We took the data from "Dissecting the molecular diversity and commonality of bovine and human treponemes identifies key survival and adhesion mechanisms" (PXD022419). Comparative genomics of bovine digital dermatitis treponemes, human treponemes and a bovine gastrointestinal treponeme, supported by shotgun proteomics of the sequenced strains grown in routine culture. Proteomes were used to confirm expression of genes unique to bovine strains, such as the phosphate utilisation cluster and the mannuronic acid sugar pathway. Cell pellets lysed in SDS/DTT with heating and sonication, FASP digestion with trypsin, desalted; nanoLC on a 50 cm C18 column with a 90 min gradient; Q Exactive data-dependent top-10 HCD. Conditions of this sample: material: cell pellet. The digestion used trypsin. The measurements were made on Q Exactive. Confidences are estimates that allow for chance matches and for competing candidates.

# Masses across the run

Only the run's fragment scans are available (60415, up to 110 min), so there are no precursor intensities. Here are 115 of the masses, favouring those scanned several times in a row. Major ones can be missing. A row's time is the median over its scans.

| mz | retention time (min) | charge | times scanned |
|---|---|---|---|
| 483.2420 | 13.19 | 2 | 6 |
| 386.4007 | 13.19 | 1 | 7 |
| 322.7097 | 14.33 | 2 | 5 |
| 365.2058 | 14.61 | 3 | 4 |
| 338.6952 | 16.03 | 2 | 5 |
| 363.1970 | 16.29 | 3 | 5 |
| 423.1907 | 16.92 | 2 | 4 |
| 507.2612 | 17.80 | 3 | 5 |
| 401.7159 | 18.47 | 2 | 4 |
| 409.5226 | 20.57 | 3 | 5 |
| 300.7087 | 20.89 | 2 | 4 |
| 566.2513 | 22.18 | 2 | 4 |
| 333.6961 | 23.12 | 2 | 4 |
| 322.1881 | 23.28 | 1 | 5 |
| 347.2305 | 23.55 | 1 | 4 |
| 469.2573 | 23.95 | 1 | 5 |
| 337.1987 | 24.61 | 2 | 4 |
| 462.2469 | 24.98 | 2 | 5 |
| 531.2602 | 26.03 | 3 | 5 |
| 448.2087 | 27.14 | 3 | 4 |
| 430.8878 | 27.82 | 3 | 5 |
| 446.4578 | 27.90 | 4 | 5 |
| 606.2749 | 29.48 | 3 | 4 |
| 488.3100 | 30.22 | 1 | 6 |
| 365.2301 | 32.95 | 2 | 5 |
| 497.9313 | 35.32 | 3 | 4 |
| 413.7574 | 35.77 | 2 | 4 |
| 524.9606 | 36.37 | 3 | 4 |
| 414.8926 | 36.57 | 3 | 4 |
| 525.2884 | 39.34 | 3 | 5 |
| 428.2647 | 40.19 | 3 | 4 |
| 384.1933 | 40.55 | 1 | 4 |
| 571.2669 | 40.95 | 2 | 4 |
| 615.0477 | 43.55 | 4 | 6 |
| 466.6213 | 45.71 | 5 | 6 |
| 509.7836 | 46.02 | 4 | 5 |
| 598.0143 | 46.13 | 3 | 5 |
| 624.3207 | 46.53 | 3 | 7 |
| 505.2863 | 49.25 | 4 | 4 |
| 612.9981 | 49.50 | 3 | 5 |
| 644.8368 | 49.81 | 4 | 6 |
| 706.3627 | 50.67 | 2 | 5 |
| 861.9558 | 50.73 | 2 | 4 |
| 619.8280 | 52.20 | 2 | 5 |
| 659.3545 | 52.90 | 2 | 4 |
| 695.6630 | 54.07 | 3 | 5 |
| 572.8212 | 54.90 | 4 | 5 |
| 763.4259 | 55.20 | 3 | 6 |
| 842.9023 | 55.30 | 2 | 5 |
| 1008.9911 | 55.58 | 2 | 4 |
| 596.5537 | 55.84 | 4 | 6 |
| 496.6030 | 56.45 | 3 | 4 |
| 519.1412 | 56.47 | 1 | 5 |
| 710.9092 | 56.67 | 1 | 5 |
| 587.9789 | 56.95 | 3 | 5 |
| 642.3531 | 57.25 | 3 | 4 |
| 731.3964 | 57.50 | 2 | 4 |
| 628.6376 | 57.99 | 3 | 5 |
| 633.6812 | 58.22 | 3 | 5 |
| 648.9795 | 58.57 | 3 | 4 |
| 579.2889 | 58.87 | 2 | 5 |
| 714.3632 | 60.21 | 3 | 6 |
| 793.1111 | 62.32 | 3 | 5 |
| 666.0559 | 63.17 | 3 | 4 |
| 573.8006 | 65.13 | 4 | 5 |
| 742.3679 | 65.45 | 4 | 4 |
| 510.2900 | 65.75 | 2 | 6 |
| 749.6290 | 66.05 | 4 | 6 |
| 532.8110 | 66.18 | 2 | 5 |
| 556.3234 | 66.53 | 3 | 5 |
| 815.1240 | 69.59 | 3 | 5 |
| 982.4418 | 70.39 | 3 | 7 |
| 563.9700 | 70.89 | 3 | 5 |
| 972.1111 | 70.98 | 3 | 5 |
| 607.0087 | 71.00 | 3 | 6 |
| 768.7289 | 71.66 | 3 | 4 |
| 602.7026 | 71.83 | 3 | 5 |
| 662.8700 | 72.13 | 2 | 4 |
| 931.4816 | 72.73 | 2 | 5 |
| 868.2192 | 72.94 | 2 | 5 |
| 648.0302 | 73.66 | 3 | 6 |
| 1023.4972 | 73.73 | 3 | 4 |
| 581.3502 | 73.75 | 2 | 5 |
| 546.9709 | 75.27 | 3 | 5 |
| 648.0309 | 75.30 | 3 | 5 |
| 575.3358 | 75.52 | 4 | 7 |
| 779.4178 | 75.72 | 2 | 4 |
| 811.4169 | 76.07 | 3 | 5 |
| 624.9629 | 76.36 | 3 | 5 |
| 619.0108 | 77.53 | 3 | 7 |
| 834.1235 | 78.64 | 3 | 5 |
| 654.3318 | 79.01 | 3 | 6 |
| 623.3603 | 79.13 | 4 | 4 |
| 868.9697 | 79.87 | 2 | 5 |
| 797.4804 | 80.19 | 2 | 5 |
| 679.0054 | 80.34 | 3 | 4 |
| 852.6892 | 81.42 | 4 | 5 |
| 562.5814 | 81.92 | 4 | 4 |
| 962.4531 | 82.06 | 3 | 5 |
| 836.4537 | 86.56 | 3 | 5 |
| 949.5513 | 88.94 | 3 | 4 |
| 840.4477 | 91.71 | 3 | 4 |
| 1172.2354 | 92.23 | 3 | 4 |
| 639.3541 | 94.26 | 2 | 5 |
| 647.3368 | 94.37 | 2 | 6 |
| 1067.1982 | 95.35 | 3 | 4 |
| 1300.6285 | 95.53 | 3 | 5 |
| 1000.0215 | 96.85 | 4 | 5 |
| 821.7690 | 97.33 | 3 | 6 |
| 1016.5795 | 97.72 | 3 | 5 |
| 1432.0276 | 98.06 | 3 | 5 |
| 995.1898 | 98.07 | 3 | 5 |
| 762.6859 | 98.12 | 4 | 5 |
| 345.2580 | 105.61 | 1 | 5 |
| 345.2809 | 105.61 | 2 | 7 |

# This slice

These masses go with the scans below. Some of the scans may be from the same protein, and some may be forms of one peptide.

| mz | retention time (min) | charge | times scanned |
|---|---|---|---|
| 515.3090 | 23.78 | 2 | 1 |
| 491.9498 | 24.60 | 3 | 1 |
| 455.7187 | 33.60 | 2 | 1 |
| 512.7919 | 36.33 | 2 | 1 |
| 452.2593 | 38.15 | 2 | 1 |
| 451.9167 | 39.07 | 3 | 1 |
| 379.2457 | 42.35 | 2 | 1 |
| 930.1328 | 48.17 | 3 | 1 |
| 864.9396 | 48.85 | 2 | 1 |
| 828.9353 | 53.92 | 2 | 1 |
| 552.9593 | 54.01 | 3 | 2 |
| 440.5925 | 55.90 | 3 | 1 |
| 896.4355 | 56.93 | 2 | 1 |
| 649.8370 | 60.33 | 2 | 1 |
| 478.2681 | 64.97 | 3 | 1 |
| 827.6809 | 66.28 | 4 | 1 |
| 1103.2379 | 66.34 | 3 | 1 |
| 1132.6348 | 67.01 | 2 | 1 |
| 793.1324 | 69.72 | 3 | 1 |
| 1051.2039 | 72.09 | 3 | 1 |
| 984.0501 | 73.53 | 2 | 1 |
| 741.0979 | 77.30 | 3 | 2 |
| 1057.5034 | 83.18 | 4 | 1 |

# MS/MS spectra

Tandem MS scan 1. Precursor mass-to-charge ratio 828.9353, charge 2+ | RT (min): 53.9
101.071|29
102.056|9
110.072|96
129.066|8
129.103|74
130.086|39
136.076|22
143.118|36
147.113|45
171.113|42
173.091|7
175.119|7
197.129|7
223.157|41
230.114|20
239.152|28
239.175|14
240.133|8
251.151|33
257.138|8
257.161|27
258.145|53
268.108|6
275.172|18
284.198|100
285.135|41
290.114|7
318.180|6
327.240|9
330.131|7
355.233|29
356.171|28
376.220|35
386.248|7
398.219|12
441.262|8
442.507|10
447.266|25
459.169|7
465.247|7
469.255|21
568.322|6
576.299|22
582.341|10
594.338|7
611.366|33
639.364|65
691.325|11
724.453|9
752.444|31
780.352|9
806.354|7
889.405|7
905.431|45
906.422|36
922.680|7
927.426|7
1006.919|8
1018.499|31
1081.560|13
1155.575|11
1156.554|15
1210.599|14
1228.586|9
Ion assignments: 147.113 [y1 +K]; 275.172 [y2 +Q]; 376.220 [y3 +T]; 576.299 [y5 +EA]; 691.325 [y6 +D]; 806.354 [y7 +D]; 905.431 [y8 +V]; 1018.499 [y9 +I]; 1155.575 [y10 +H]; 171.113 [b2 +GL]; 284.198 [b3 +L]; 355.233 [b4 +A]; 639.364 [b6 +FH]; 752.444 [b7 +I]; 1081.560 [b10 +VDD]; 1210.599 [b11 +E]; 129.103 [y1-18]; 130.086 [y1-17]; 257.161 [y2-18]; 258.145 [y2-17]; 143.118 [a2]; 327.240 [a4]; 611.366 [a6]; 724.453 [a7]; 173.091 [internal AT]; 223.157 [internal HI-28]; 230.114 [internal TQ]; 251.151 [internal HI]; 257.138 [internal FH-28]; 285.135 [internal FH]; 330.131 [internal VDD]; 356.171 [internal AFH]; 398.219 [internal FHI]; 459.169 [internal VDDE]; 465.247 [internal HIVD]; 469.255 [internal LAFH]; 101.071 [immonium Q]; 102.056 [immonium E]; 110.072 [immonium H]
Possible peptides:
#1 GLLAFHIVDDEATQK: 99%
Source protein: Protein translocase subunit SecD (secD, A0A0B7H0V4, Treponema phagedenis)

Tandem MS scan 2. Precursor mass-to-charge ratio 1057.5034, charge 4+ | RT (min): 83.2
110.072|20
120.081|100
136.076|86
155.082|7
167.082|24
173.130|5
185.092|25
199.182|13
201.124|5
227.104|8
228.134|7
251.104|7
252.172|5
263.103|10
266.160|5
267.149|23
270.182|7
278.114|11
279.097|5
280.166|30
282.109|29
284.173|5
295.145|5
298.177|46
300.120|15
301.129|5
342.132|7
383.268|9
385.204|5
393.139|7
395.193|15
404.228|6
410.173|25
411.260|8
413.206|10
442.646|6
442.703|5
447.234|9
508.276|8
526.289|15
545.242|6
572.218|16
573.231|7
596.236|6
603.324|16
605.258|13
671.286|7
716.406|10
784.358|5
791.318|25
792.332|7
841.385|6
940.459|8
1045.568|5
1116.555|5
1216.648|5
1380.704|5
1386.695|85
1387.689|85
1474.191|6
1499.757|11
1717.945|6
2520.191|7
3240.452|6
Ion assignments: 284.173 [y2 +HK]; 447.234 [y3 +Y]; 603.324 [y5 +GV]; 716.406 [y6 +L]; 1045.568 [y9 +TEV]; 1386.695 [y12 +PEN[Deamidated]]; 1499.757 [y13 +I]; 295.145 [b2 +FF]; 410.173 [b3 +D]; 573.231 [b4 +Y]; 266.160 [y2-18]; 1474.191 [y26-17^2]; 267.149 [a2]; 545.242 [a4]; 155.082 [internal PG]; 167.082 [internal PS-18]; 173.130 [internal SI-28]; 185.092 [internal PS]; 201.124 [internal SI]; 227.104 [internal PE]; 228.134 [internal NL]; 251.104 [internal DY-28]; 263.103 [internal FD]; 270.182 [internal VLG]; 278.114 [internal YN]; 279.097 [internal DY]; 280.166 [internal PSI-18]; 282.109 [internal DPS-18]; 298.177 [internal PSI]; 300.120 [internal DPS]; 301.129 [internal YH]; 342.132 [internal PEN[Deamidated]]; 393.139 [internal DYN]; 411.260 [internal PSII]; 413.206 [internal LDPS]; 572.218 [internal PEN[Deamidated]TE]; 605.258 [internal PGSTFD]; 671.286 [internal PEN[Deamidated]TEV]; 110.072 [immonium H]; 120.081 [immonium F]; 136.076 [immonium Y]; 1387.689 [y12 isotope]
Possible peptides:
#1 FFDYYTANPGSTFDADYNLLDPSIIPEN[Deamidated]TEVLGVYHK: 90%
Source protein: Protein translocase subunit SecD (secD, A0A0B7H0V4, Treponema phagedenis)

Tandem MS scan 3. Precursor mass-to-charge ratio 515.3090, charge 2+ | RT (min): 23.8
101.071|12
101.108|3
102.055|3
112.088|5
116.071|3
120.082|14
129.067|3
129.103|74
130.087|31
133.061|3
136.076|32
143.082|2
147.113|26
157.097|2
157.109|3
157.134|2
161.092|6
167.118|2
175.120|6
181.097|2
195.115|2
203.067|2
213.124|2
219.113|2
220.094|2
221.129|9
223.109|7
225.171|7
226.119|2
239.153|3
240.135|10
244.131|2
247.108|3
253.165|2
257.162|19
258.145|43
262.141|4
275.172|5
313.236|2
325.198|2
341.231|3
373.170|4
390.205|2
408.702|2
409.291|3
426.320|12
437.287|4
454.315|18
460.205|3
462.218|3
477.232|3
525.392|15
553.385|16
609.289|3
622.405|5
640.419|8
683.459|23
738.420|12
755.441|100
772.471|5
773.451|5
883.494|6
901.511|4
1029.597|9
Ion assignments: 147.113 [y1 +K]; 275.172 [y2 +Q]; 477.232 [y4 +SD]; 341.231 [b3 +RLA]; 454.315 [b4 +I]; 553.385 [b5 +V]; 640.419 [b6 +S]; 755.441 [b7 +D]; 883.494 [b8 +Q]; 129.103 [y1-18]; 130.087 [y1-17]; 257.162 [y2-18]; 258.145 [y2-17]; 373.170 [y3-17]; 460.205 [y4-17]; 253.165 [b2-17]; 437.287 [b4-17]; 622.405 [b6-18]; 738.420 [b7-17]; 313.236 [a3]; 426.320 [a4]; 525.392 [a5]; 203.067 [internal SD]; 101.071 [immonium Q]; 101.108 [immonium K]; 112.088 [immonium R-17]
Possible peptides:
#1 RLAIVSDQK: 99%
Source protein: Protein translocase subunit SecD (secD, A0A0B7H0V4, Treponema phagedenis)

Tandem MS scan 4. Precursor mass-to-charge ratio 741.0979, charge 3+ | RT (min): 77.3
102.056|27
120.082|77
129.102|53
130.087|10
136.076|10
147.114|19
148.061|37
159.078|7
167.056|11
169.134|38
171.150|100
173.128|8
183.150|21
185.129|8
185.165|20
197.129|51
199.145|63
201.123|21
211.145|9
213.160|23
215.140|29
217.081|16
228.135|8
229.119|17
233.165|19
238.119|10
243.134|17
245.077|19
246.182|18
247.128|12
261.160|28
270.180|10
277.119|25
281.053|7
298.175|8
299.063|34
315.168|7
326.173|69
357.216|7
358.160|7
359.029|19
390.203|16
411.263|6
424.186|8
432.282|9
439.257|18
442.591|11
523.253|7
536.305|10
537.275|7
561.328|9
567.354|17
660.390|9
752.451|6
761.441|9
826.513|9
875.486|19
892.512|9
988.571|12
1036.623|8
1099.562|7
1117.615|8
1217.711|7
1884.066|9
Ion assignments: 147.114 [y1 +K]; 246.182 [y2 +V]; 173.128 [y3^2 +V]; 432.282 [y4 +S]; 561.328 [y5 +E]; 660.390 [y6 +V]; 761.441 [y7 +T]; 875.486 [y8 +N]; 988.571 [y9 +L]; 1117.615 [y10 +E]; 199.145 [b2 +VV]; 270.180 [b3 +A]; 357.216 [b4 +S]; 567.354 [b6 +PL]; 892.512 [b9 +PVE]; 129.102 [y1-18]; 130.087 [y1-17]; 171.150 [a2]; 298.175 [internal SPL]; 315.168 [internal NTV]; 326.173 [internal PVE]; 439.257 [internal LPVE]; 536.305 [internal PLPVE]; 102.056 [immonium E]
Possible peptides:
#1 VVASPLPVEIVELNTVESVVK: 99%
Source protein: Carbamate kinase (yqeA, A0A0B7GV03, Treponema phagedenis)

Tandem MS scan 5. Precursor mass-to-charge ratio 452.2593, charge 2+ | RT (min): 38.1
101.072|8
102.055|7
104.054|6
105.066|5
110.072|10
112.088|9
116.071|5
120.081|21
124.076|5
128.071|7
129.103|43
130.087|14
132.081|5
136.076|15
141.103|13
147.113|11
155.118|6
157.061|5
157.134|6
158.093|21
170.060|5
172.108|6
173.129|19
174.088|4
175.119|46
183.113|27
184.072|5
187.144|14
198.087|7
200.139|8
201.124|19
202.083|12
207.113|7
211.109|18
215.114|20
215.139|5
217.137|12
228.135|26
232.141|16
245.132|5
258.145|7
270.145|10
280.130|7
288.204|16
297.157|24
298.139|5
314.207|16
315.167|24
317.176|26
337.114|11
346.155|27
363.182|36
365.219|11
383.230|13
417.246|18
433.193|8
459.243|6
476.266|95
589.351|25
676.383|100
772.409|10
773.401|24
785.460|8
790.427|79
Ion assignments: 175.119 [y1 +R]; 232.141 [y2 +G]; 363.182 [y3 +M]; 476.266 [y4 +I]; 589.351 [y5 +I]; 676.383 [y6 +S]; 790.427 [y7 +N]; 228.135 [b2 +IN]; 315.167 [b3 +S]; 158.093 [y1-17]; 215.114 [y2-17]; 346.155 [y3-17]; 459.243 [y4-17]; 772.409 [y7-18]; 773.401 [y7-17]; 211.109 [b2-17]; 297.157 [b3-18]; 298.139 [b3-17]; 200.139 [a2]; 173.129 [internal SI-28]; 174.088 [internal NS-28]; 183.113 [internal SI-18]; 184.072 [internal NS-18]; 201.124 [internal SI]; 202.083 [internal NS]; 217.137 [internal IM-28]; 245.132 [internal IM]; 314.207 [internal SII]; 104.054 [immonium M]; 112.088 [immonium R-17]
Possible peptides:
#1 INSIIMGR: 99%
Source protein: Protein translocase subunit SecD (secD, A0A0B7H0V4, Treponema phagedenis)

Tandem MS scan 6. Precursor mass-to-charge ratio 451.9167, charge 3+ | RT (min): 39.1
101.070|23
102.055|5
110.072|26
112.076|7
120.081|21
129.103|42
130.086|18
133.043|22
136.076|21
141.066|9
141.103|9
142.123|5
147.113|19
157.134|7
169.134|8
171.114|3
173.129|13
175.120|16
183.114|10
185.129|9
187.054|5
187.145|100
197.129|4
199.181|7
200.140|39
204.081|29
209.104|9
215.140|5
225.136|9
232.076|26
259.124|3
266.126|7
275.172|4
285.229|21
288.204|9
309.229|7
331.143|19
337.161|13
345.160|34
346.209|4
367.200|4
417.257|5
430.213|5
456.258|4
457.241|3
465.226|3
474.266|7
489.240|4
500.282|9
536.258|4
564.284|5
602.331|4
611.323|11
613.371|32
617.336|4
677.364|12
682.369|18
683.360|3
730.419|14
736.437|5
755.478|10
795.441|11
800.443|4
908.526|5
Ion assignments: 147.113 [y1 +K]; 275.172 [y3 +GA]; 346.209 [y4 +A]; 474.266 [y5 +Q]; 611.323 [y6 +H]; 682.369 [y7 +A]; 795.441 [y8 +I]; 908.526 [y9 +L]; 215.140 [b2 +TL]; 129.103 [y1-18]; 130.086 [y1-17]; 200.140 [y2-18]; 457.241 [y5-17]; 197.129 [b2-18]; 187.145 [a2]; 337.161 [internal AHQ]; 345.160 [internal LC[Carbamidomethyl]A]; 101.070 [immonium Q]; 110.072 [immonium H]; 133.043 [immonium C(cam)]
Possible peptides:
#1 TLC[Carbamidomethyl]ALIAHQAGAK: 99%
Source protein: Alpha/beta hydrolase (FUT82_04510, A0A0B7GWL1, Treponema phagedenis)

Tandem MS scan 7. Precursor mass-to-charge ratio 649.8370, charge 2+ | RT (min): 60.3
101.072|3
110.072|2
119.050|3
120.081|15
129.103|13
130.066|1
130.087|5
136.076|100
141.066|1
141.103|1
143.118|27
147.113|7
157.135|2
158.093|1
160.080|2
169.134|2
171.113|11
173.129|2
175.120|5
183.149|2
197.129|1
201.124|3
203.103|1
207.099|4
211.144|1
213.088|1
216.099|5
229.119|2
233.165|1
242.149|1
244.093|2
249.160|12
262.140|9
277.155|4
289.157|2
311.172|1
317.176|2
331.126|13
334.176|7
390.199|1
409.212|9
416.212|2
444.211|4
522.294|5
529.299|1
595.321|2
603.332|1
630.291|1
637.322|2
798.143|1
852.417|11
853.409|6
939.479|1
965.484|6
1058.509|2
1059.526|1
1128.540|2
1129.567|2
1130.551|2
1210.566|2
Ion assignments: 147.113 [y1 +K]; 262.140 [y2 +D]; 409.212 [y3 +F]; 522.294 [y4 +L]; 637.322 [y5 +D]; 852.417 [y7 +SQ]; 965.484 [y8 +L]; 1128.540 [y9 +Y]; 171.113 [b2 +GL]; 334.176 [b3 +Y]; 129.103 [y1-18]; 130.087 [y1-17]; 143.118 [a2]; 173.129 [internal LS-28]; 201.124 [internal LS]; 216.099 [internal SQ]; 229.119 [internal DL]; 244.093 [internal QD]; 249.160 [internal LY-28]; 277.155 [internal LY]; 331.126 [internal SQD]; 444.211 [internal LSQD]; 101.072 [immonium Q]; 120.081 [immonium F]; 136.076 [immonium Y]
Possible peptides:
#1 GLYLSQDLFDK: 99%
Source protein: Chloride transporter, ClC family (FUT82_07115, A0A0B7GUF3, Treponema phagedenis)

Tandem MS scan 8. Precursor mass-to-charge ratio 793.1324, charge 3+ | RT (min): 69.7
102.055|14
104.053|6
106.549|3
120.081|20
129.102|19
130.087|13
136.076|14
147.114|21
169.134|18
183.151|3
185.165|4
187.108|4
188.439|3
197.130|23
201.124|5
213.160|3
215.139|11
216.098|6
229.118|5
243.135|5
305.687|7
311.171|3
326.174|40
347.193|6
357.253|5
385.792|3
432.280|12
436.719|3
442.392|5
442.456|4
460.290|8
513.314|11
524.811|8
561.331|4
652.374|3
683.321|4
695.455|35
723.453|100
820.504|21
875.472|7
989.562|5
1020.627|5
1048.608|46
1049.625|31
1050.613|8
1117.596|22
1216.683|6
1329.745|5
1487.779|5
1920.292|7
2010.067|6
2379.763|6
Relative to scan 4, this peptide measures about 156.10 Da heavier. Shared peaks include scan 4's y1, y4, y5, y8 and y10. Shifted by that mass: that scan's b4 to 513.314 (b5 here), b6 to 723.453 (b7 here), b9 to 1048.608 (b10 here).
Ion assignments: 147.114 [y1 +K]; 432.280 [y4 +SVV]; 561.331 [y5 +E]; 875.472 [y8 +NTV]; 1117.596 [y10 +EL]; 1216.683 [y11 +V]; 1329.745 [y12 +I]; 513.314 [b5]; 305.687 [b6^2 +P]; 723.453 [b7 +L]; 820.504 [b8 +P]; 460.290 [b9^2 +V]; 1048.608 [b10 +E]; 524.811 [b10^2]; 129.102 [y1-18]; 130.087 [y1-17]; 120.081 [b2-17^2]; 695.455 [a7]; 169.134 [internal PV-28]; 185.165 [internal IV-28]; 187.108 [internal SV]; 197.130 [internal PV]; 201.124 [internal TV]; 213.160 [internal IV]; 215.139 [internal EI-28]; 216.098 [internal NT]; 229.118 [internal VE]; 243.135 [internal EI]; 326.174 [internal PVE]; 102.055 [immonium E]
Possible peptides:
#1 RVVASPLPVEIVELNTVESVVK: 99%
Source protein: Carbamate kinase (yqeA, A0A0B7GV03, Treponema phagedenis)

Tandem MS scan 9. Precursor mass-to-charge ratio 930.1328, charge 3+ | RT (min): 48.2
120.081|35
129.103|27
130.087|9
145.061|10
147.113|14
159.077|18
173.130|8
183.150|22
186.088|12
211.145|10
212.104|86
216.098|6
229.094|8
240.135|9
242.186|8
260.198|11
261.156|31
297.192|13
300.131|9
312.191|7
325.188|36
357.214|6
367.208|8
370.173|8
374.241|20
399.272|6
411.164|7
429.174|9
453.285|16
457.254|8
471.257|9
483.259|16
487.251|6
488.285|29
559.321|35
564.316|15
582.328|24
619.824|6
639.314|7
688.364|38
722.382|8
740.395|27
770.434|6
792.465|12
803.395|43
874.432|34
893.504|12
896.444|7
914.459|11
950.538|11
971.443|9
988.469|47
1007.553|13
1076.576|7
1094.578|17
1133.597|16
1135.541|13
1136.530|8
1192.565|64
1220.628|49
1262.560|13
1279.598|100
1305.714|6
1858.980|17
Ion assignments: 147.113 [y1 +K]; 260.198 [y2 +L]; 374.241 [y3 +N]; 488.285 [y4 +N]; 559.321 [y5 +A]; 688.364 [y6 +E]; 803.395 [y7 +D]; 874.432 [y8 +A]; 988.469 [y9 +N]; 1135.541 [y10 +F]; 1192.565 [y11 +G]; 1279.598 [y12 +S]; 159.077 [b2 +SA]; 370.173 [b4 +PN]; 483.259 [b5 +I]; 740.395 [b7 +KE]; 950.538 [b9 +PI]; 129.103 [y1-18]; 130.087 [y1-17]; 242.186 [y2-18]; 357.214 [y3-17]; 471.257 [y4-17]; 971.443 [y9-17]; 1262.560 [y12-17]; 722.382 [b7-18]; 145.061 [internal GS]; 183.150 [internal PI-28]; 186.088 [internal NA]; 211.145 [internal PI]; 212.104 [internal PN]; 216.098 [internal TGG]; 229.094 [internal NN]; 300.131 [internal ANN]; 312.191 [internal PIT]; 325.188 [internal PNI]; 429.174 [internal EANN]; 453.285 [internal PNIK]; 582.328 [internal PNIKE]; 120.081 [immonium F]
Possible peptides:
#1 SAPNIKEPITGGSGSISGFNADEANNLK: 99%
Source protein: Protein translocase subunit SecD (secD, A0A0B7H0V4, Treponema phagedenis)

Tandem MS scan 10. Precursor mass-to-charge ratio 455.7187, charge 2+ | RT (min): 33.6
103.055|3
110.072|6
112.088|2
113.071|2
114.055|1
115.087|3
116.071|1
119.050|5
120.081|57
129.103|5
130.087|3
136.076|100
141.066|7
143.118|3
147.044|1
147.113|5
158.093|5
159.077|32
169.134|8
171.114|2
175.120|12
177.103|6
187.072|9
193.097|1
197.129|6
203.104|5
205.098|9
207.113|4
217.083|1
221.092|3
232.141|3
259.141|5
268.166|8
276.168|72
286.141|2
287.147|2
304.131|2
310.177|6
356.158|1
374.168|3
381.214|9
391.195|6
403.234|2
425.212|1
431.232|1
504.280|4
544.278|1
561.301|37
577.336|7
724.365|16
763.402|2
Ion assignments: 175.120 [y1 +R]; 276.168 [y2 +T]; 391.195 [y3 +D]; 504.280 [y4 +L]; 561.301 [y5 +G]; 724.365 [y6 +Y]; 187.072 [b2 +DA]; 158.093 [y1-17]; 259.141 [y2-17]; 374.168 [y3-17]; 544.278 [y5-17]; 159.077 [a2]; 143.118 [internal GL-28]; 171.114 [internal GL]; 193.097 [internal YG-28]; 217.083 [internal DT]; 221.092 [internal YG]; 286.141 [internal GLD]; 112.088 [immonium R-17]; 136.076 [immonium Y]
Possible peptides:
#1 DAYGLDTR: 99%
Source protein: Protein translocase subunit SecD (secD, A0A0B7H0V4, Treponema phagedenis)

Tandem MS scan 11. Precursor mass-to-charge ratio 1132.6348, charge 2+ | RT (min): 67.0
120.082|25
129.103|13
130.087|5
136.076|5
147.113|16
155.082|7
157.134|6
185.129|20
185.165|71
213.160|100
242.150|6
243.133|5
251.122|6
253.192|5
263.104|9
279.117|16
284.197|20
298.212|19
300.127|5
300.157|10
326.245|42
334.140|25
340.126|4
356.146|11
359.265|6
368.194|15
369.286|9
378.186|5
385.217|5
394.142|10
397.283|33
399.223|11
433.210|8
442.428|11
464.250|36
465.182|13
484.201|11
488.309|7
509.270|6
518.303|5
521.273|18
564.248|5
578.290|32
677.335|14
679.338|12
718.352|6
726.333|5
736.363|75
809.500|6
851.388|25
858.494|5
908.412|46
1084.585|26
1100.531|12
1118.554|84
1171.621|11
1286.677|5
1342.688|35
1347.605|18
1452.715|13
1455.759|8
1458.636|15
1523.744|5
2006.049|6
Ion assignments: 147.113 [y1 +K]; 359.265 [y3 +LV]; 488.309 [y4 +E]; 858.494 [y7 +EQL]; 1084.585 [y9 +PE]; 1171.621 [y10 +S]; 1342.688 [y12 +GN]; 1455.759 [y13 +L]; 213.160 [b2 +IV]; 326.245 [b3 +I]; 397.283 [b4 +A]; 129.103 [y1-18]; 130.087 [y1-17]; 185.165 [a2]; 369.286 [a4]; 242.150 [internal ALG]; 284.197 [internal VIA]; 298.212 [internal IAL]; 356.146 [internal PEE]; 726.333 [internal PEEQLE]
Possible peptides:
#1 IVIALGGNALGNSPEEQLELVK: 99%
Source protein: Carbamate kinase (yqeA, A0A0B7GV03, Treponema phagedenis)

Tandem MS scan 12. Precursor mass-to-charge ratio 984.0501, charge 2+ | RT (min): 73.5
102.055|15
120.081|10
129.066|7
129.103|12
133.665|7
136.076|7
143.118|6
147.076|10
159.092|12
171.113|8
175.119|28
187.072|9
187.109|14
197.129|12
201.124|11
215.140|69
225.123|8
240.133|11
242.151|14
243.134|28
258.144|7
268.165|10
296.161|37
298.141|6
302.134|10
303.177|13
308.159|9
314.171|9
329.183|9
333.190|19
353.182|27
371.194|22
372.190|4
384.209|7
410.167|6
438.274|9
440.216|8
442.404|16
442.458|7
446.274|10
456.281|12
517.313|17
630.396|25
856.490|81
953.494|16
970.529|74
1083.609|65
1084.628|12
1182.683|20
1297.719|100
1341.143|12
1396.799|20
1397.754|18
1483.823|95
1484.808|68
Ion assignments: 175.119 [y1 +R]; 333.190 [y3 +TG]; 446.274 [y4 +I]; 517.313 [y5 +A]; 630.396 [y6 +L]; 856.490 [y8 +PE]; 970.529 [y9 +N]; 1083.609 [y10 +L]; 1182.683 [y11 +V]; 1297.719 [y12 +D]; 1396.799 [y13 +V]; 1483.823 [y14 +S]; 243.134 [b2 +EI]; 314.171 [b3 +A]; 371.194 [b4 +G]; 953.494 [y9-17]; 225.123 [b2-18]; 296.161 [b3-18]; 353.182 [b4-18]; 102.055 [a1]; 215.140 [a2]; 129.066 [internal AG]; 143.118 [internal GI-28]; 171.113 [internal GI]; 187.109 [internal SV]; 201.124 [internal IS]; 240.133 [internal GIS-18]; 242.151 [internal IAG]; 258.144 [internal GIS]; 302.134 [internal SVD]; 329.183 [internal AGIS]
Possible peptides:
#1 EIAGISVDVLNPELAITGR: 99%
Source protein: Alpha/beta hydrolase (FUT82_04510, A0A0B7GWL1, Treponema phagedenis)

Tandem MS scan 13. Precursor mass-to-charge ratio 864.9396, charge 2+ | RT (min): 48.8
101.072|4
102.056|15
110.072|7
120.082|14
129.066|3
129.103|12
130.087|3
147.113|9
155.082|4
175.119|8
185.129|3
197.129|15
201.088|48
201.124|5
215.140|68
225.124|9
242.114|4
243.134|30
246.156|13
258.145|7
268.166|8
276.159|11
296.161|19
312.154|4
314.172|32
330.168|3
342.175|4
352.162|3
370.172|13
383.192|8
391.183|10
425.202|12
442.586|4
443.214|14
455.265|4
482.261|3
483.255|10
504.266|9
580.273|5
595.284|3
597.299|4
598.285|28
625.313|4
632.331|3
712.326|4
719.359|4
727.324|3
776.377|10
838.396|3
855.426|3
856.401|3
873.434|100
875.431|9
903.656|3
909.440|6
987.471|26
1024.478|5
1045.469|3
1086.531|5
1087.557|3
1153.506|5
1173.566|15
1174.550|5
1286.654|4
Ion assignments: 147.113 [y1 +K]; 276.159 [y2 +E]; 391.183 [y3 +D]; 504.266 [y4 +L]; 632.331 [y5 +Q]; 719.359 [y6 +S]; 776.377 [y7 +G]; 873.434 [y8 +P]; 987.471 [y9 +N]; 1086.531 [y10 +V]; 1173.566 [y11 +S]; 1286.654 [y12 +L]; 243.134 [b2 +EI]; 314.172 [b3 +A]; 443.214 [b4 +E]; 129.103 [y1-18]; 130.087 [y1-17]; 258.145 [y2-18]; 855.426 [y8-18]; 856.401 [y8-17]; 225.124 [b2-18]; 296.161 [b3-18]; 425.202 [b4-18]; 625.313 [b6-18]; 102.056 [a1]; 215.140 [a2]; 155.082 [internal PG]; 185.129 [internal IA]; 201.088 [internal AE]; 201.124 [internal LS]; 242.114 [internal PGS]; 312.154 [internal ELS-18]; 330.168 [internal ELS]; 370.172 [internal PGSQ]; 483.255 [internal PGSQL]; 598.285 [internal PGSQLD]; 101.072 [immonium Q]
Possible peptides:
#1 EIAELSVNPGSQLDEK: 99%
Source protein: Chloride transporter, ClC family (FUT82_07115, A0A0B7GUF3, Treponema phagedenis)

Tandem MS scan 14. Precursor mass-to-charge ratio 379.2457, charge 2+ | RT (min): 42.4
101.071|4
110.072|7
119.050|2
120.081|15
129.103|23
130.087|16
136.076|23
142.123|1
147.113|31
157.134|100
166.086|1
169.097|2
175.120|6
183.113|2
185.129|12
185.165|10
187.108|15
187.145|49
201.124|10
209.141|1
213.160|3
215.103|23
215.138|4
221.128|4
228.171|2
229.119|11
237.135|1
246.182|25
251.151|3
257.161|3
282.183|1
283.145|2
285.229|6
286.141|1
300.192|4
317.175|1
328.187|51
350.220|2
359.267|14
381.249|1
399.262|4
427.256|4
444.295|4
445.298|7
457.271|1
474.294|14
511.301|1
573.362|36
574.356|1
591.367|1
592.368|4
Ion assignments: 147.113 [y1 +K]; 246.182 [y2 +V]; 359.267 [y3 +L]; 474.294 [y4 +D]; 573.362 [y5 +V]; 185.129 [b2 +AI]; 129.103 [y1-18]; 130.087 [y1-17]; 228.171 [y2-18]; 457.271 [y4-17]; 157.134 [a2]; 185.165 [internal IV-28]; 187.108 [internal VD-28]; 201.124 [internal DL-28]; 213.160 [internal IV]; 215.103 [internal VD]; 229.119 [internal DL]; 328.187 [internal IVD]; 427.256 [internal VDLV]
Possible peptides:
#1 AIVDLVK: 99%
Source protein: Carbamate kinase (yqeA, A0A0B7GV03, Treponema phagedenis)

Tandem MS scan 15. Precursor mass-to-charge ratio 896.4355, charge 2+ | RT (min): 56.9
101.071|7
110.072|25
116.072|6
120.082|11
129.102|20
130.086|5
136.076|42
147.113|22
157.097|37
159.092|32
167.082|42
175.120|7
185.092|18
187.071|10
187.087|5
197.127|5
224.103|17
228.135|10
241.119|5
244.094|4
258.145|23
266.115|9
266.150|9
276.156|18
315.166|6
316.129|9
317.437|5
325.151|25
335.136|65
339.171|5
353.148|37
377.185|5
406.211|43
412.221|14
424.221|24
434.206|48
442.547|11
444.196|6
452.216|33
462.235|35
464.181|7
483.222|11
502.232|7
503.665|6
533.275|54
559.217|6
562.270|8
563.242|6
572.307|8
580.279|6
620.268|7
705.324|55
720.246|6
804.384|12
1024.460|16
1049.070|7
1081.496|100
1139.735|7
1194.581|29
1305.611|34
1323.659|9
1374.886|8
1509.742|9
Ion assignments: 147.113 [y1 +K]; 276.156 [y2 +E]; 462.235 [y3 +W]; 533.275 [y4 +A]; 705.324 [y6 +GD]; 804.384 [y7 +V]; 1081.496 [y10 +GGY]; 1194.581 [y11 +I]; 187.071 [b2 +EG]; 129.102 [y1-18]; 130.086 [y1-17]; 258.145 [y2-18]; 1305.611 [y12-17]; 266.115 [b3-18]; 353.148 [b4-18]; 452.216 [b5-18]; 580.279 [b6-18]; 157.097 [internal VG]; 167.082 [internal PS-18]; 185.092 [internal PS]; 228.135 [internal VQ]; 244.094 [internal GDA]; 315.166 [internal SVQ]; 316.129 [internal WE]; 377.185 [internal GGYV]; 412.221 [internal PSVQ]; 101.071 [immonium Q]; 136.076 [immonium Y]; 159.092 [immonium W]
Possible peptides:
#1 EGPSVQIGGYVGDAWEK: 99%
Source protein: Chloride transporter, ClC family (FUT82_07115, A0A0B7GUF3, Treponema phagedenis)

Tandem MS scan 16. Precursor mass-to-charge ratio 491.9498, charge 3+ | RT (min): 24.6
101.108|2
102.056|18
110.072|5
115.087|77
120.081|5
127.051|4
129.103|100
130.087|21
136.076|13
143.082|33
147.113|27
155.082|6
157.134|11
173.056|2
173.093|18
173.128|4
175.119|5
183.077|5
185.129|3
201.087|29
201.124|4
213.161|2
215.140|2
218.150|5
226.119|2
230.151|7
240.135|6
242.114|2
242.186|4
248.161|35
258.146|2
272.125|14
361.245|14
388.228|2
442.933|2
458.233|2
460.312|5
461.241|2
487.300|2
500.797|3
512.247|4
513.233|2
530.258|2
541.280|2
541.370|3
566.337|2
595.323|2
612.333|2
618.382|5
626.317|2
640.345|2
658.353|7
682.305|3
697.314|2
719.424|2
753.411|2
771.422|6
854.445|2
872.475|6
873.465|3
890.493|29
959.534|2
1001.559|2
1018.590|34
Ion assignments: 147.113 [y1 +K]; 248.161 [y2 +T]; 361.245 [y3 +I]; 460.312 [y4 +V]; 618.382 [y6 +GT]; 719.424 [y7 +T]; 890.493 [y9 +GN]; 1018.590 [y10 +K]; 566.337 [y11^2 +I]; 143.082 [b2 +AA]; 272.125 [b3 +E]; 129.103 [y1-18]; 130.087 [y1-17]; 230.151 [y2-18]; 872.475 [y9-18]; 873.465 [y9-17]; 1001.559 [y10-17]; 500.797 [y10-18^2]; 115.087 [a2]; 157.134 [internal AI-28]; 173.093 [internal AE-28]; 173.128 [internal TV-28]; 183.077 [internal AE-18]; 185.129 [internal AI]; 201.087 [internal AE]; 201.124 [internal TV]; 213.161 [internal VI]; 215.140 [internal IT]; 240.135 [internal GTV-18]; 242.186 [internal IK]; 258.146 [internal GTV]; 101.108 [immonium K]; 102.056 [immonium E]
Possible peptides:
#1 AAEAIKGNTGTVITK: 99%
Source protein: Carbamate kinase (yqeA, A0A0B7GV03, Treponema phagedenis)

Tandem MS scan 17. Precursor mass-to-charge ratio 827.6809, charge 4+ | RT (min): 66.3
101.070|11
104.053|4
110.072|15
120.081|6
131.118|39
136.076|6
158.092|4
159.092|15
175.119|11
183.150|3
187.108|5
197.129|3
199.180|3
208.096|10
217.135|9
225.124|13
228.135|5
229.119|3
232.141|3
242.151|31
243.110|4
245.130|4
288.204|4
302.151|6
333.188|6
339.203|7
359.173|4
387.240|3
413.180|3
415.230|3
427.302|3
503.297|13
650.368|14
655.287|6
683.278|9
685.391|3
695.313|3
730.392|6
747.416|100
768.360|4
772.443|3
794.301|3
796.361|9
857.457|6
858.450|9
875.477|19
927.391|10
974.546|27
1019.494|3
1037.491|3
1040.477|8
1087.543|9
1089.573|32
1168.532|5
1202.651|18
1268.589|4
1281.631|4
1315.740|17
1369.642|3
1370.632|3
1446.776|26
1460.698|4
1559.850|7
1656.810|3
Ion assignments: 175.119 [y1 +R]; 772.443 [y7]; 1087.543 [y10 +GEE]; 1460.698 [y14]; 359.173 [b3 +TAW]; 158.092 [y1-17]; 101.070 [immonium Q]; 104.053 [immonium M]; 159.092 [immonium W]
Possible peptides:
#1 TAWLNVPLQLENQQVIGANMGEEGINQGKR: 60%
#2 none of these: 40%
Source protein: Protein translocase subunit SecD (secD, A0A0B7H0V4, Treponema phagedenis), if the peptide is right
Probable second peptide in the scan: LQTGGTDNHLMLIDVQPFGLTGR (3+, m/z 828.43): 232.141 [y2]; 242.151 [b2]; 333.188 [y3]; 503.297 [y5]; 650.368 [y6]; 747.416 [y7]; 875.477 [y8]; 974.546 [y9]; 1089.573 [y10]; 1202.651 [y11]; 1281.631 [b12]; 1315.740 [y12]; 1446.776 [y13]

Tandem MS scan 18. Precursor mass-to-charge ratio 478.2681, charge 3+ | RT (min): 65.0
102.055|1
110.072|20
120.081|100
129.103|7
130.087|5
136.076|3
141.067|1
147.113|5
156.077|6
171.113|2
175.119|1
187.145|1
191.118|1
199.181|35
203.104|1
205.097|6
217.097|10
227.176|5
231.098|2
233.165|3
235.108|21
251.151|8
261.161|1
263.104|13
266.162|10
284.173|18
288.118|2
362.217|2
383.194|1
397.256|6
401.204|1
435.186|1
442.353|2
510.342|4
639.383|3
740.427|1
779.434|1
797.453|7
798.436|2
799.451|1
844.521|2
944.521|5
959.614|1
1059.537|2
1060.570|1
Ion assignments: 147.113 [y1 +K]; 284.173 [y2 +H]; 397.256 [y3 +L]; 510.342 [y4 +I]; 639.383 [y5 +E]; 740.427 [y6 +T]; 797.453 [y7 +G]; 944.521 [y8 +F]; 1059.537 [y9 +D]; 227.176 [b2 +LI]; 129.103 [y1-18]; 130.087 [y1-17]; 266.162 [y2-18]; 779.434 [y7-18]; 199.181 [a2]; 203.104 [internal TE-28]; 205.097 [internal FG]; 231.098 [internal TE]; 233.165 [internal IF-28]; 235.108 [internal FD-28]; 251.151 [internal LH]; 261.161 [internal IF]; 263.104 [internal FD]; 288.118 [internal GTE]; 401.204 [internal GTEI]; 435.186 [internal FGTE]; 102.055 [immonium E]; 110.072 [immonium H]; 120.081 [immonium F]
Possible peptides:
#1 LIFDFGTEILHK: 99%
Source protein: Protein translocase subunit SecD (secD, A0A0B7H0V4, Treponema phagedenis)

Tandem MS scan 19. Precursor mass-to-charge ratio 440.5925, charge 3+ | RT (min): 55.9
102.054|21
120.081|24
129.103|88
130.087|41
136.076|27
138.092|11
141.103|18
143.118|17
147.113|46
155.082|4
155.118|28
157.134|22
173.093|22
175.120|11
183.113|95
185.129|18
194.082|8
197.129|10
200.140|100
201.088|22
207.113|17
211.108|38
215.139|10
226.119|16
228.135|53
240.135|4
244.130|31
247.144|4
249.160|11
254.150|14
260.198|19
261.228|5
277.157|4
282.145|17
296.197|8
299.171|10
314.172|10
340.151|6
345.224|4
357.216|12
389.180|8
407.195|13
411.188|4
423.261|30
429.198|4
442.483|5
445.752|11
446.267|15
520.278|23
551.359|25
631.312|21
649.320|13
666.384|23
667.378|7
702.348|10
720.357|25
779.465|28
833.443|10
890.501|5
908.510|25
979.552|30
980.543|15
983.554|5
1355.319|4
Ion assignments: 147.113 [y1 +K]; 260.198 [y2 +I]; 423.261 [y3 +Y]; 551.359 [y4 +K]; 666.384 [y5 +D]; 779.465 [y6 +I]; 908.510 [y7 +E]; 979.552 [y8 +A]; 228.135 [b2 +LN]; 129.103 [y1-18]; 130.087 [y1-17]; 890.501 [y7-18]; 445.752 [y7-18^2]; 211.108 [b2-17]; 200.140 [a2]; 299.171 [internal NLA]; 314.172 [internal LAE]; 357.216 [internal IDK]; 407.195 [internal DKY]; 429.198 [internal AEID]; 520.278 [internal IDKY]; 102.054 [immonium E]; 136.076 [immonium Y]
Possible peptides:
#1 LNLAEIDKYIK: 99%
Source protein: Carbamate kinase (yqeA, A0A0B7GV03, Treponema phagedenis)

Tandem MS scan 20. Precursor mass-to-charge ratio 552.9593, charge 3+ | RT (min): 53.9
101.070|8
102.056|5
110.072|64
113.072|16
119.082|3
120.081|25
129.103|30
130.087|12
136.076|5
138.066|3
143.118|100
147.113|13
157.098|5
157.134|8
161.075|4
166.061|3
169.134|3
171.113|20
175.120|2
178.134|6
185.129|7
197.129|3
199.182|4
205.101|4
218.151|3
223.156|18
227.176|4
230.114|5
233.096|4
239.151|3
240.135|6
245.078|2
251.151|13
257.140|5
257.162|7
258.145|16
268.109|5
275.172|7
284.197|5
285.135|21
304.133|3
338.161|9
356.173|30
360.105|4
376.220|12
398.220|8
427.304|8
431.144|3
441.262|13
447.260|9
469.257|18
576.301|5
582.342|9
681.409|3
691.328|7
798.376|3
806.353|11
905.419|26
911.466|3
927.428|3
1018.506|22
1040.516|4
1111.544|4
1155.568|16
Same neutral mass as scan 1, at another charge and at about the same time. Recurring here: that scan's y2, y3, y5, y6, y7, y8, y9 and y10.
Ion assignments: 147.113 [y1 +K]; 275.172 [y2 +Q]; 376.220 [y3 +T]; 447.260 [y4 +A]; 576.301 [y5 +E]; 691.328 [y6 +D]; 806.353 [y7 +D]; 905.419 [y8 +V]; 1018.506 [y9 +I]; 1155.568 [y10 +H]; 171.113 [b2 +GL]; 284.197 [b3 +L]; 129.103 [y1-18]; 130.087 [y1-17]; 257.162 [y2-18]; 258.145 [y2-17]; 143.118 [a2]; 157.134 [internal LA-28]; 185.129 [internal LA]; 199.182 [internal LL-28]; 223.156 [internal HI-28]; 227.176 [internal LL]; 230.114 [internal TQ]; 245.078 [internal DE]; 251.151 [internal HI]; 257.140 [internal FH-28]; 285.135 [internal FH]; 356.173 [internal AFH]; 360.105 [internal DDE]; 398.220 [internal FHI]; 431.144 [internal DDEA]; 469.257 [internal LAFH]; 101.070 [immonium Q]; 102.056 [immonium E]; 110.072 [immonium H]; 120.081 [immonium F]
Possible peptides:
#1 GLLAFHIVDDEATQK: 99%
Source protein: Protein translocase subunit SecD (secD, A0A0B7H0V4, Treponema phagedenis)

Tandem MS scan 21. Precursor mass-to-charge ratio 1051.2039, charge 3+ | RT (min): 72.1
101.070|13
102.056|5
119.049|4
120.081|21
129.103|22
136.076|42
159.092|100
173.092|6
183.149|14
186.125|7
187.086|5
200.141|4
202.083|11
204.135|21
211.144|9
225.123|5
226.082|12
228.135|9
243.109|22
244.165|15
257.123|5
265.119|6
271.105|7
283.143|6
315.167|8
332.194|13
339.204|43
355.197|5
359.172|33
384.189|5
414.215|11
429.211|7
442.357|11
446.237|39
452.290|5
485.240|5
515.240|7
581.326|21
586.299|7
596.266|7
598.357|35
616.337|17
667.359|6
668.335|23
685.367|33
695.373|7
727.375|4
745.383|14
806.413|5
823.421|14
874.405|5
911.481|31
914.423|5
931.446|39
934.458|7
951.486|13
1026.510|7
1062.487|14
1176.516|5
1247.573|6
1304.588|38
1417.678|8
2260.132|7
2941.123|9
Ion assignments: 204.135 [y2 +GK]; 332.194 [y3 +Q]; 446.237 [y4 +N]; 616.337 [y6 +GI]; 745.383 [y7 +E]; 931.446 [y9 +GE]; 1062.487 [y10 +M]; 1176.516 [y11 +N]; 1247.573 [y12 +A]; 1304.588 [y13 +G]; 1417.678 [y14 +I]; 173.092 [b2 +TA]; 359.172 [b3 +W]; 586.299 [b5 +LN]; 685.367 [b6 +V]; 129.103 [y1-18]; 186.125 [y2-18]; 315.167 [y3-17]; 429.211 [y4-17]; 727.375 [y7-18]; 914.423 [y9-17]; 667.359 [b6-18]; 668.335 [b6-17]; 2260.132 [b21-18]; 183.149 [internal PL-28]; 200.141 [internal LN-28]; 211.144 [internal PL]; 228.135 [internal LN]; 243.109 [internal NQ]; 257.123 [internal QQ]; 339.204 [internal PLQ]; 414.215 [internal WLN]; 452.290 [internal PLQL]; 581.326 [internal PLQLE]; 695.373 [internal PLQLEN]; 101.070 [immonium Q]; 102.056 [immonium E]; 159.092 [immonium W]
Possible peptides:
#1 TAWLNVPLQLENQQVIGANMGEEGINQGK: 99%
Source protein: Protein translocase subunit SecD (secD, A0A0B7H0V4, Treponema phagedenis)

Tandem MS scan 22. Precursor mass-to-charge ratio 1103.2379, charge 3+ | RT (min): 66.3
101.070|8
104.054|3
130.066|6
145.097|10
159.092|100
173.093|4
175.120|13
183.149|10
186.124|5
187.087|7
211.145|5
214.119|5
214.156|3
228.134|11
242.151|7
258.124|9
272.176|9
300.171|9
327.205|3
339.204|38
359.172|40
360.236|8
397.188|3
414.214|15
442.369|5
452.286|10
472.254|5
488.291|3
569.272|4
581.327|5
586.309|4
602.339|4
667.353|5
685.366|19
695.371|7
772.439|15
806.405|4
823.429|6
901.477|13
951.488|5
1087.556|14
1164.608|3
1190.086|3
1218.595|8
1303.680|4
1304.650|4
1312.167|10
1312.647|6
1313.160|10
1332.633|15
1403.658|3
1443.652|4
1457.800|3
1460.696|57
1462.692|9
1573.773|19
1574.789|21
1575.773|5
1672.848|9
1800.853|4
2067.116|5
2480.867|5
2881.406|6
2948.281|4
Relative to scan 21, the neutral mass is about 156.10 Da heavier. The peaks in common include scan 21's b2, b3, b5 and b6. Moved by the same mass: scan 21's y2 to 360.236 (y3 here), y3 to 488.291 (y4 here), y4 to 602.339 (y5 here), y6 to 772.439 (y7 here), y7 to 901.477 (y8 here).
Ion assignments: 175.120 [y1 +R]; 360.236 [y3 +GK]; 488.291 [y4 +Q]; 602.339 [y5 +N]; 772.439 [y7 +GI]; 901.477 [y8 +E]; 1087.556 [y10 +GE]; 1218.595 [y11 +M]; 1332.633 [y12 +N]; 1403.658 [y13 +A]; 1460.696 [y14 +G]; 1573.773 [y15 +I]; 1672.848 [y16 +V]; 1312.167 [y24^2]; 173.093 [b2 +TA]; 359.172 [b3 +W]; 472.254 [b4 +L]; 586.309 [b5 +N]; 685.366 [b6 +V]; 1443.652 [y14-17]; 569.272 [b5-17]; 667.353 [b6-18]; 145.097 [a2]; 183.149 [internal PL-28]; 186.124 [internal GK]; 211.145 [internal PL]; 214.119 [internal NV]; 214.156 [internal LQ-28]; 228.134 [internal LN]; 242.151 [internal LQ]; 258.124 [internal AW]; 272.176 [internal WL-28]; 300.171 [internal WL]; 327.205 [internal LNV]; 339.204 [internal PLQ]; 414.214 [internal WLN]; 452.286 [internal PLQL]; 581.327 [internal PLQLE]; 695.371 [internal PLQLEN]; 101.070 [immonium Q]; 104.054 [immonium M]; 159.092 [immonium W]; 1574.789 [y15 isotope]
Possible peptides:
#1 TAWLNVPLQLENQQVIGANMGEEGINQGKR: 99%
Source protein: Protein translocase subunit SecD (secD, A0A0B7H0V4, Treponema phagedenis)

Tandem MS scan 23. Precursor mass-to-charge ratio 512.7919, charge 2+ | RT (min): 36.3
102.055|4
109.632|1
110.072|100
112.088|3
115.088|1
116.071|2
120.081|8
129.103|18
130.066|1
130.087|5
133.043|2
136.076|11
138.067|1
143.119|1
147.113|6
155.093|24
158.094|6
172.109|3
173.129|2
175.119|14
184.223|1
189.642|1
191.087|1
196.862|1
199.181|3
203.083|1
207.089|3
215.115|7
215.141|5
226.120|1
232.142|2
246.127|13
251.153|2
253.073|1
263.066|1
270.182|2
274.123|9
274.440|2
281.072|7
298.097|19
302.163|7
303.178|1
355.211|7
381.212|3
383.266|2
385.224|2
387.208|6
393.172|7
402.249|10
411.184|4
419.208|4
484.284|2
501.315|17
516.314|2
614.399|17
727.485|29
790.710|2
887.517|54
Ion assignments: 175.119 [y1 +R]; 232.142 [y2 +G]; 402.249 [y4 +GI]; 501.315 [y5 +V]; 614.399 [y6 +I]; 727.485 [y7 +L]; 887.517 [y8 +C[Carbamidomethyl]]; 298.097 [b2 +HC[Carbamidomethyl]]; 411.184 [b3 +L]; 158.094 [y1-17]; 215.115 [y2-17]; 385.224 [y4-17]; 484.284 [y5-17]; 393.172 [b3-18]; 246.127 [internal C[Carbamidomethyl]L-28]; 270.182 [internal IVG]; 274.123 [internal C[Carbamidomethyl]L]; 383.266 [internal LIVG]; 387.208 [internal C[Carbamidomethyl]LI]; 110.072 [immonium H]; 112.088 [immonium R-17]; 133.043 [immonium C(cam)]
Possible peptides:
#1 HC[Carbamidomethyl]LIVGIGR: 99%
Source protein: Chloride transporter, ClC family (FUT82_07115, A0A0B7GUF3, Treponema phagedenis)

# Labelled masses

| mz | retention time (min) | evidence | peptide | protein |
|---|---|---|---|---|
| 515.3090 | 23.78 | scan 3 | RLAIVSDQK | secD |
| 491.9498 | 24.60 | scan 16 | AAEAIKGNTGTVITK | yqeA |
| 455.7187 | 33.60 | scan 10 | DAYGLDTR | secD |
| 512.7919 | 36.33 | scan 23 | HC[Carbamidomethyl]LIVGIGR | Chloride transporter, ClC family (A0A0B7GUF3) |
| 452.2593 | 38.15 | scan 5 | INSIIMGR | secD |
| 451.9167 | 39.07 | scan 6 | TLC[Carbamidomethyl]ALIAHQAGAK | Alpha/beta hydrolase (A0A0B7GWL1) |
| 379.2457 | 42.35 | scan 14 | AIVDLVK | yqeA |
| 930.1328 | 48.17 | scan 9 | SAPNIKEPITGGSGSISGFNADEANNLK | secD |
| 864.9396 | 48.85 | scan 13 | EIAELSVNPGSQLDEK | Chloride transporter, ClC family (A0A0B7GUF3) |
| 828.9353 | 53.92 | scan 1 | GLLAFHIVDDEATQK | secD |
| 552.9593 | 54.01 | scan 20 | GLLAFHIVDDEATQK | secD |
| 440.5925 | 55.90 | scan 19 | LNLAEIDKYIK | yqeA |
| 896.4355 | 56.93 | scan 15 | EGPSVQIGGYVGDAWEK | Chloride transporter, ClC family (A0A0B7GUF3) |
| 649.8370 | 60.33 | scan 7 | GLYLSQDLFDK | Chloride transporter, ClC family (A0A0B7GUF3) |
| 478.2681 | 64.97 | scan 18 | LIFDFGTEILHK | secD |
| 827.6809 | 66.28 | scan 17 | TAWLNVPLQLENQQVIGANMGEEGINQGKR (uncertain) | secD, if the peptide is right |
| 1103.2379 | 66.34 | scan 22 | TAWLNVPLQLENQQVIGANMGEEGINQGKR | secD |
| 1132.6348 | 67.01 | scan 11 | IVIALGGNALGNSPEEQLELVK | yqeA |
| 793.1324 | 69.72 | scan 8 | RVVASPLPVEIVELNTVESVVK | yqeA |
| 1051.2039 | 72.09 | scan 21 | TAWLNVPLQLENQQVIGANMGEEGINQGK | secD |
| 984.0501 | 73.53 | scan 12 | EIAGISVDVLNPELAITGR | Alpha/beta hydrolase (A0A0B7GWL1) |
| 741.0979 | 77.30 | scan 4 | VVASPLPVEIVELNTVESVVK | yqeA |
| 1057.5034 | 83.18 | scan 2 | FFDYYTANPGSTFDADYNLLDPSIIPEN[Deamidated]TEVLGVYHK | secD |

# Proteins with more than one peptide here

- Scans 1, 2, 3, 5, 9, 10, 18, 20, 21 and 22: 9 peptides of Protein translocase subunit SecD (secD, A0A0B7H0V4, Treponema phagedenis). These scans cover residues 223-290, 345-353, 356-383, 388-417 and 560-571 of its 582 residues. Scan 17 may belong here too.
- Scans 4, 8, 11, 14, 16 and 19: 6 peptides of Carbamate kinase (yqeA, A0A0B7GV03, Treponema phagedenis). These scans cover residues 5-26, 31-37, 159-180, 251-261 and 298-312 of its 312 residues.
- Scans 6 and 12: 2 peptides of Alpha/beta hydrolase (FUT82_04510, A0A0B7GWL1, Treponema phagedenis). These scans cover residues 53-71 and 91-103 of its 303 residues.
- Scans 7, 13, 15 and 23: 4 peptides of Chloride transporter, ClC family (FUT82_07115, A0A0B7GUF3, Treponema phagedenis). These scans cover residues 135-151, 256-266, 450-465 and 475-483 of its 525 residues.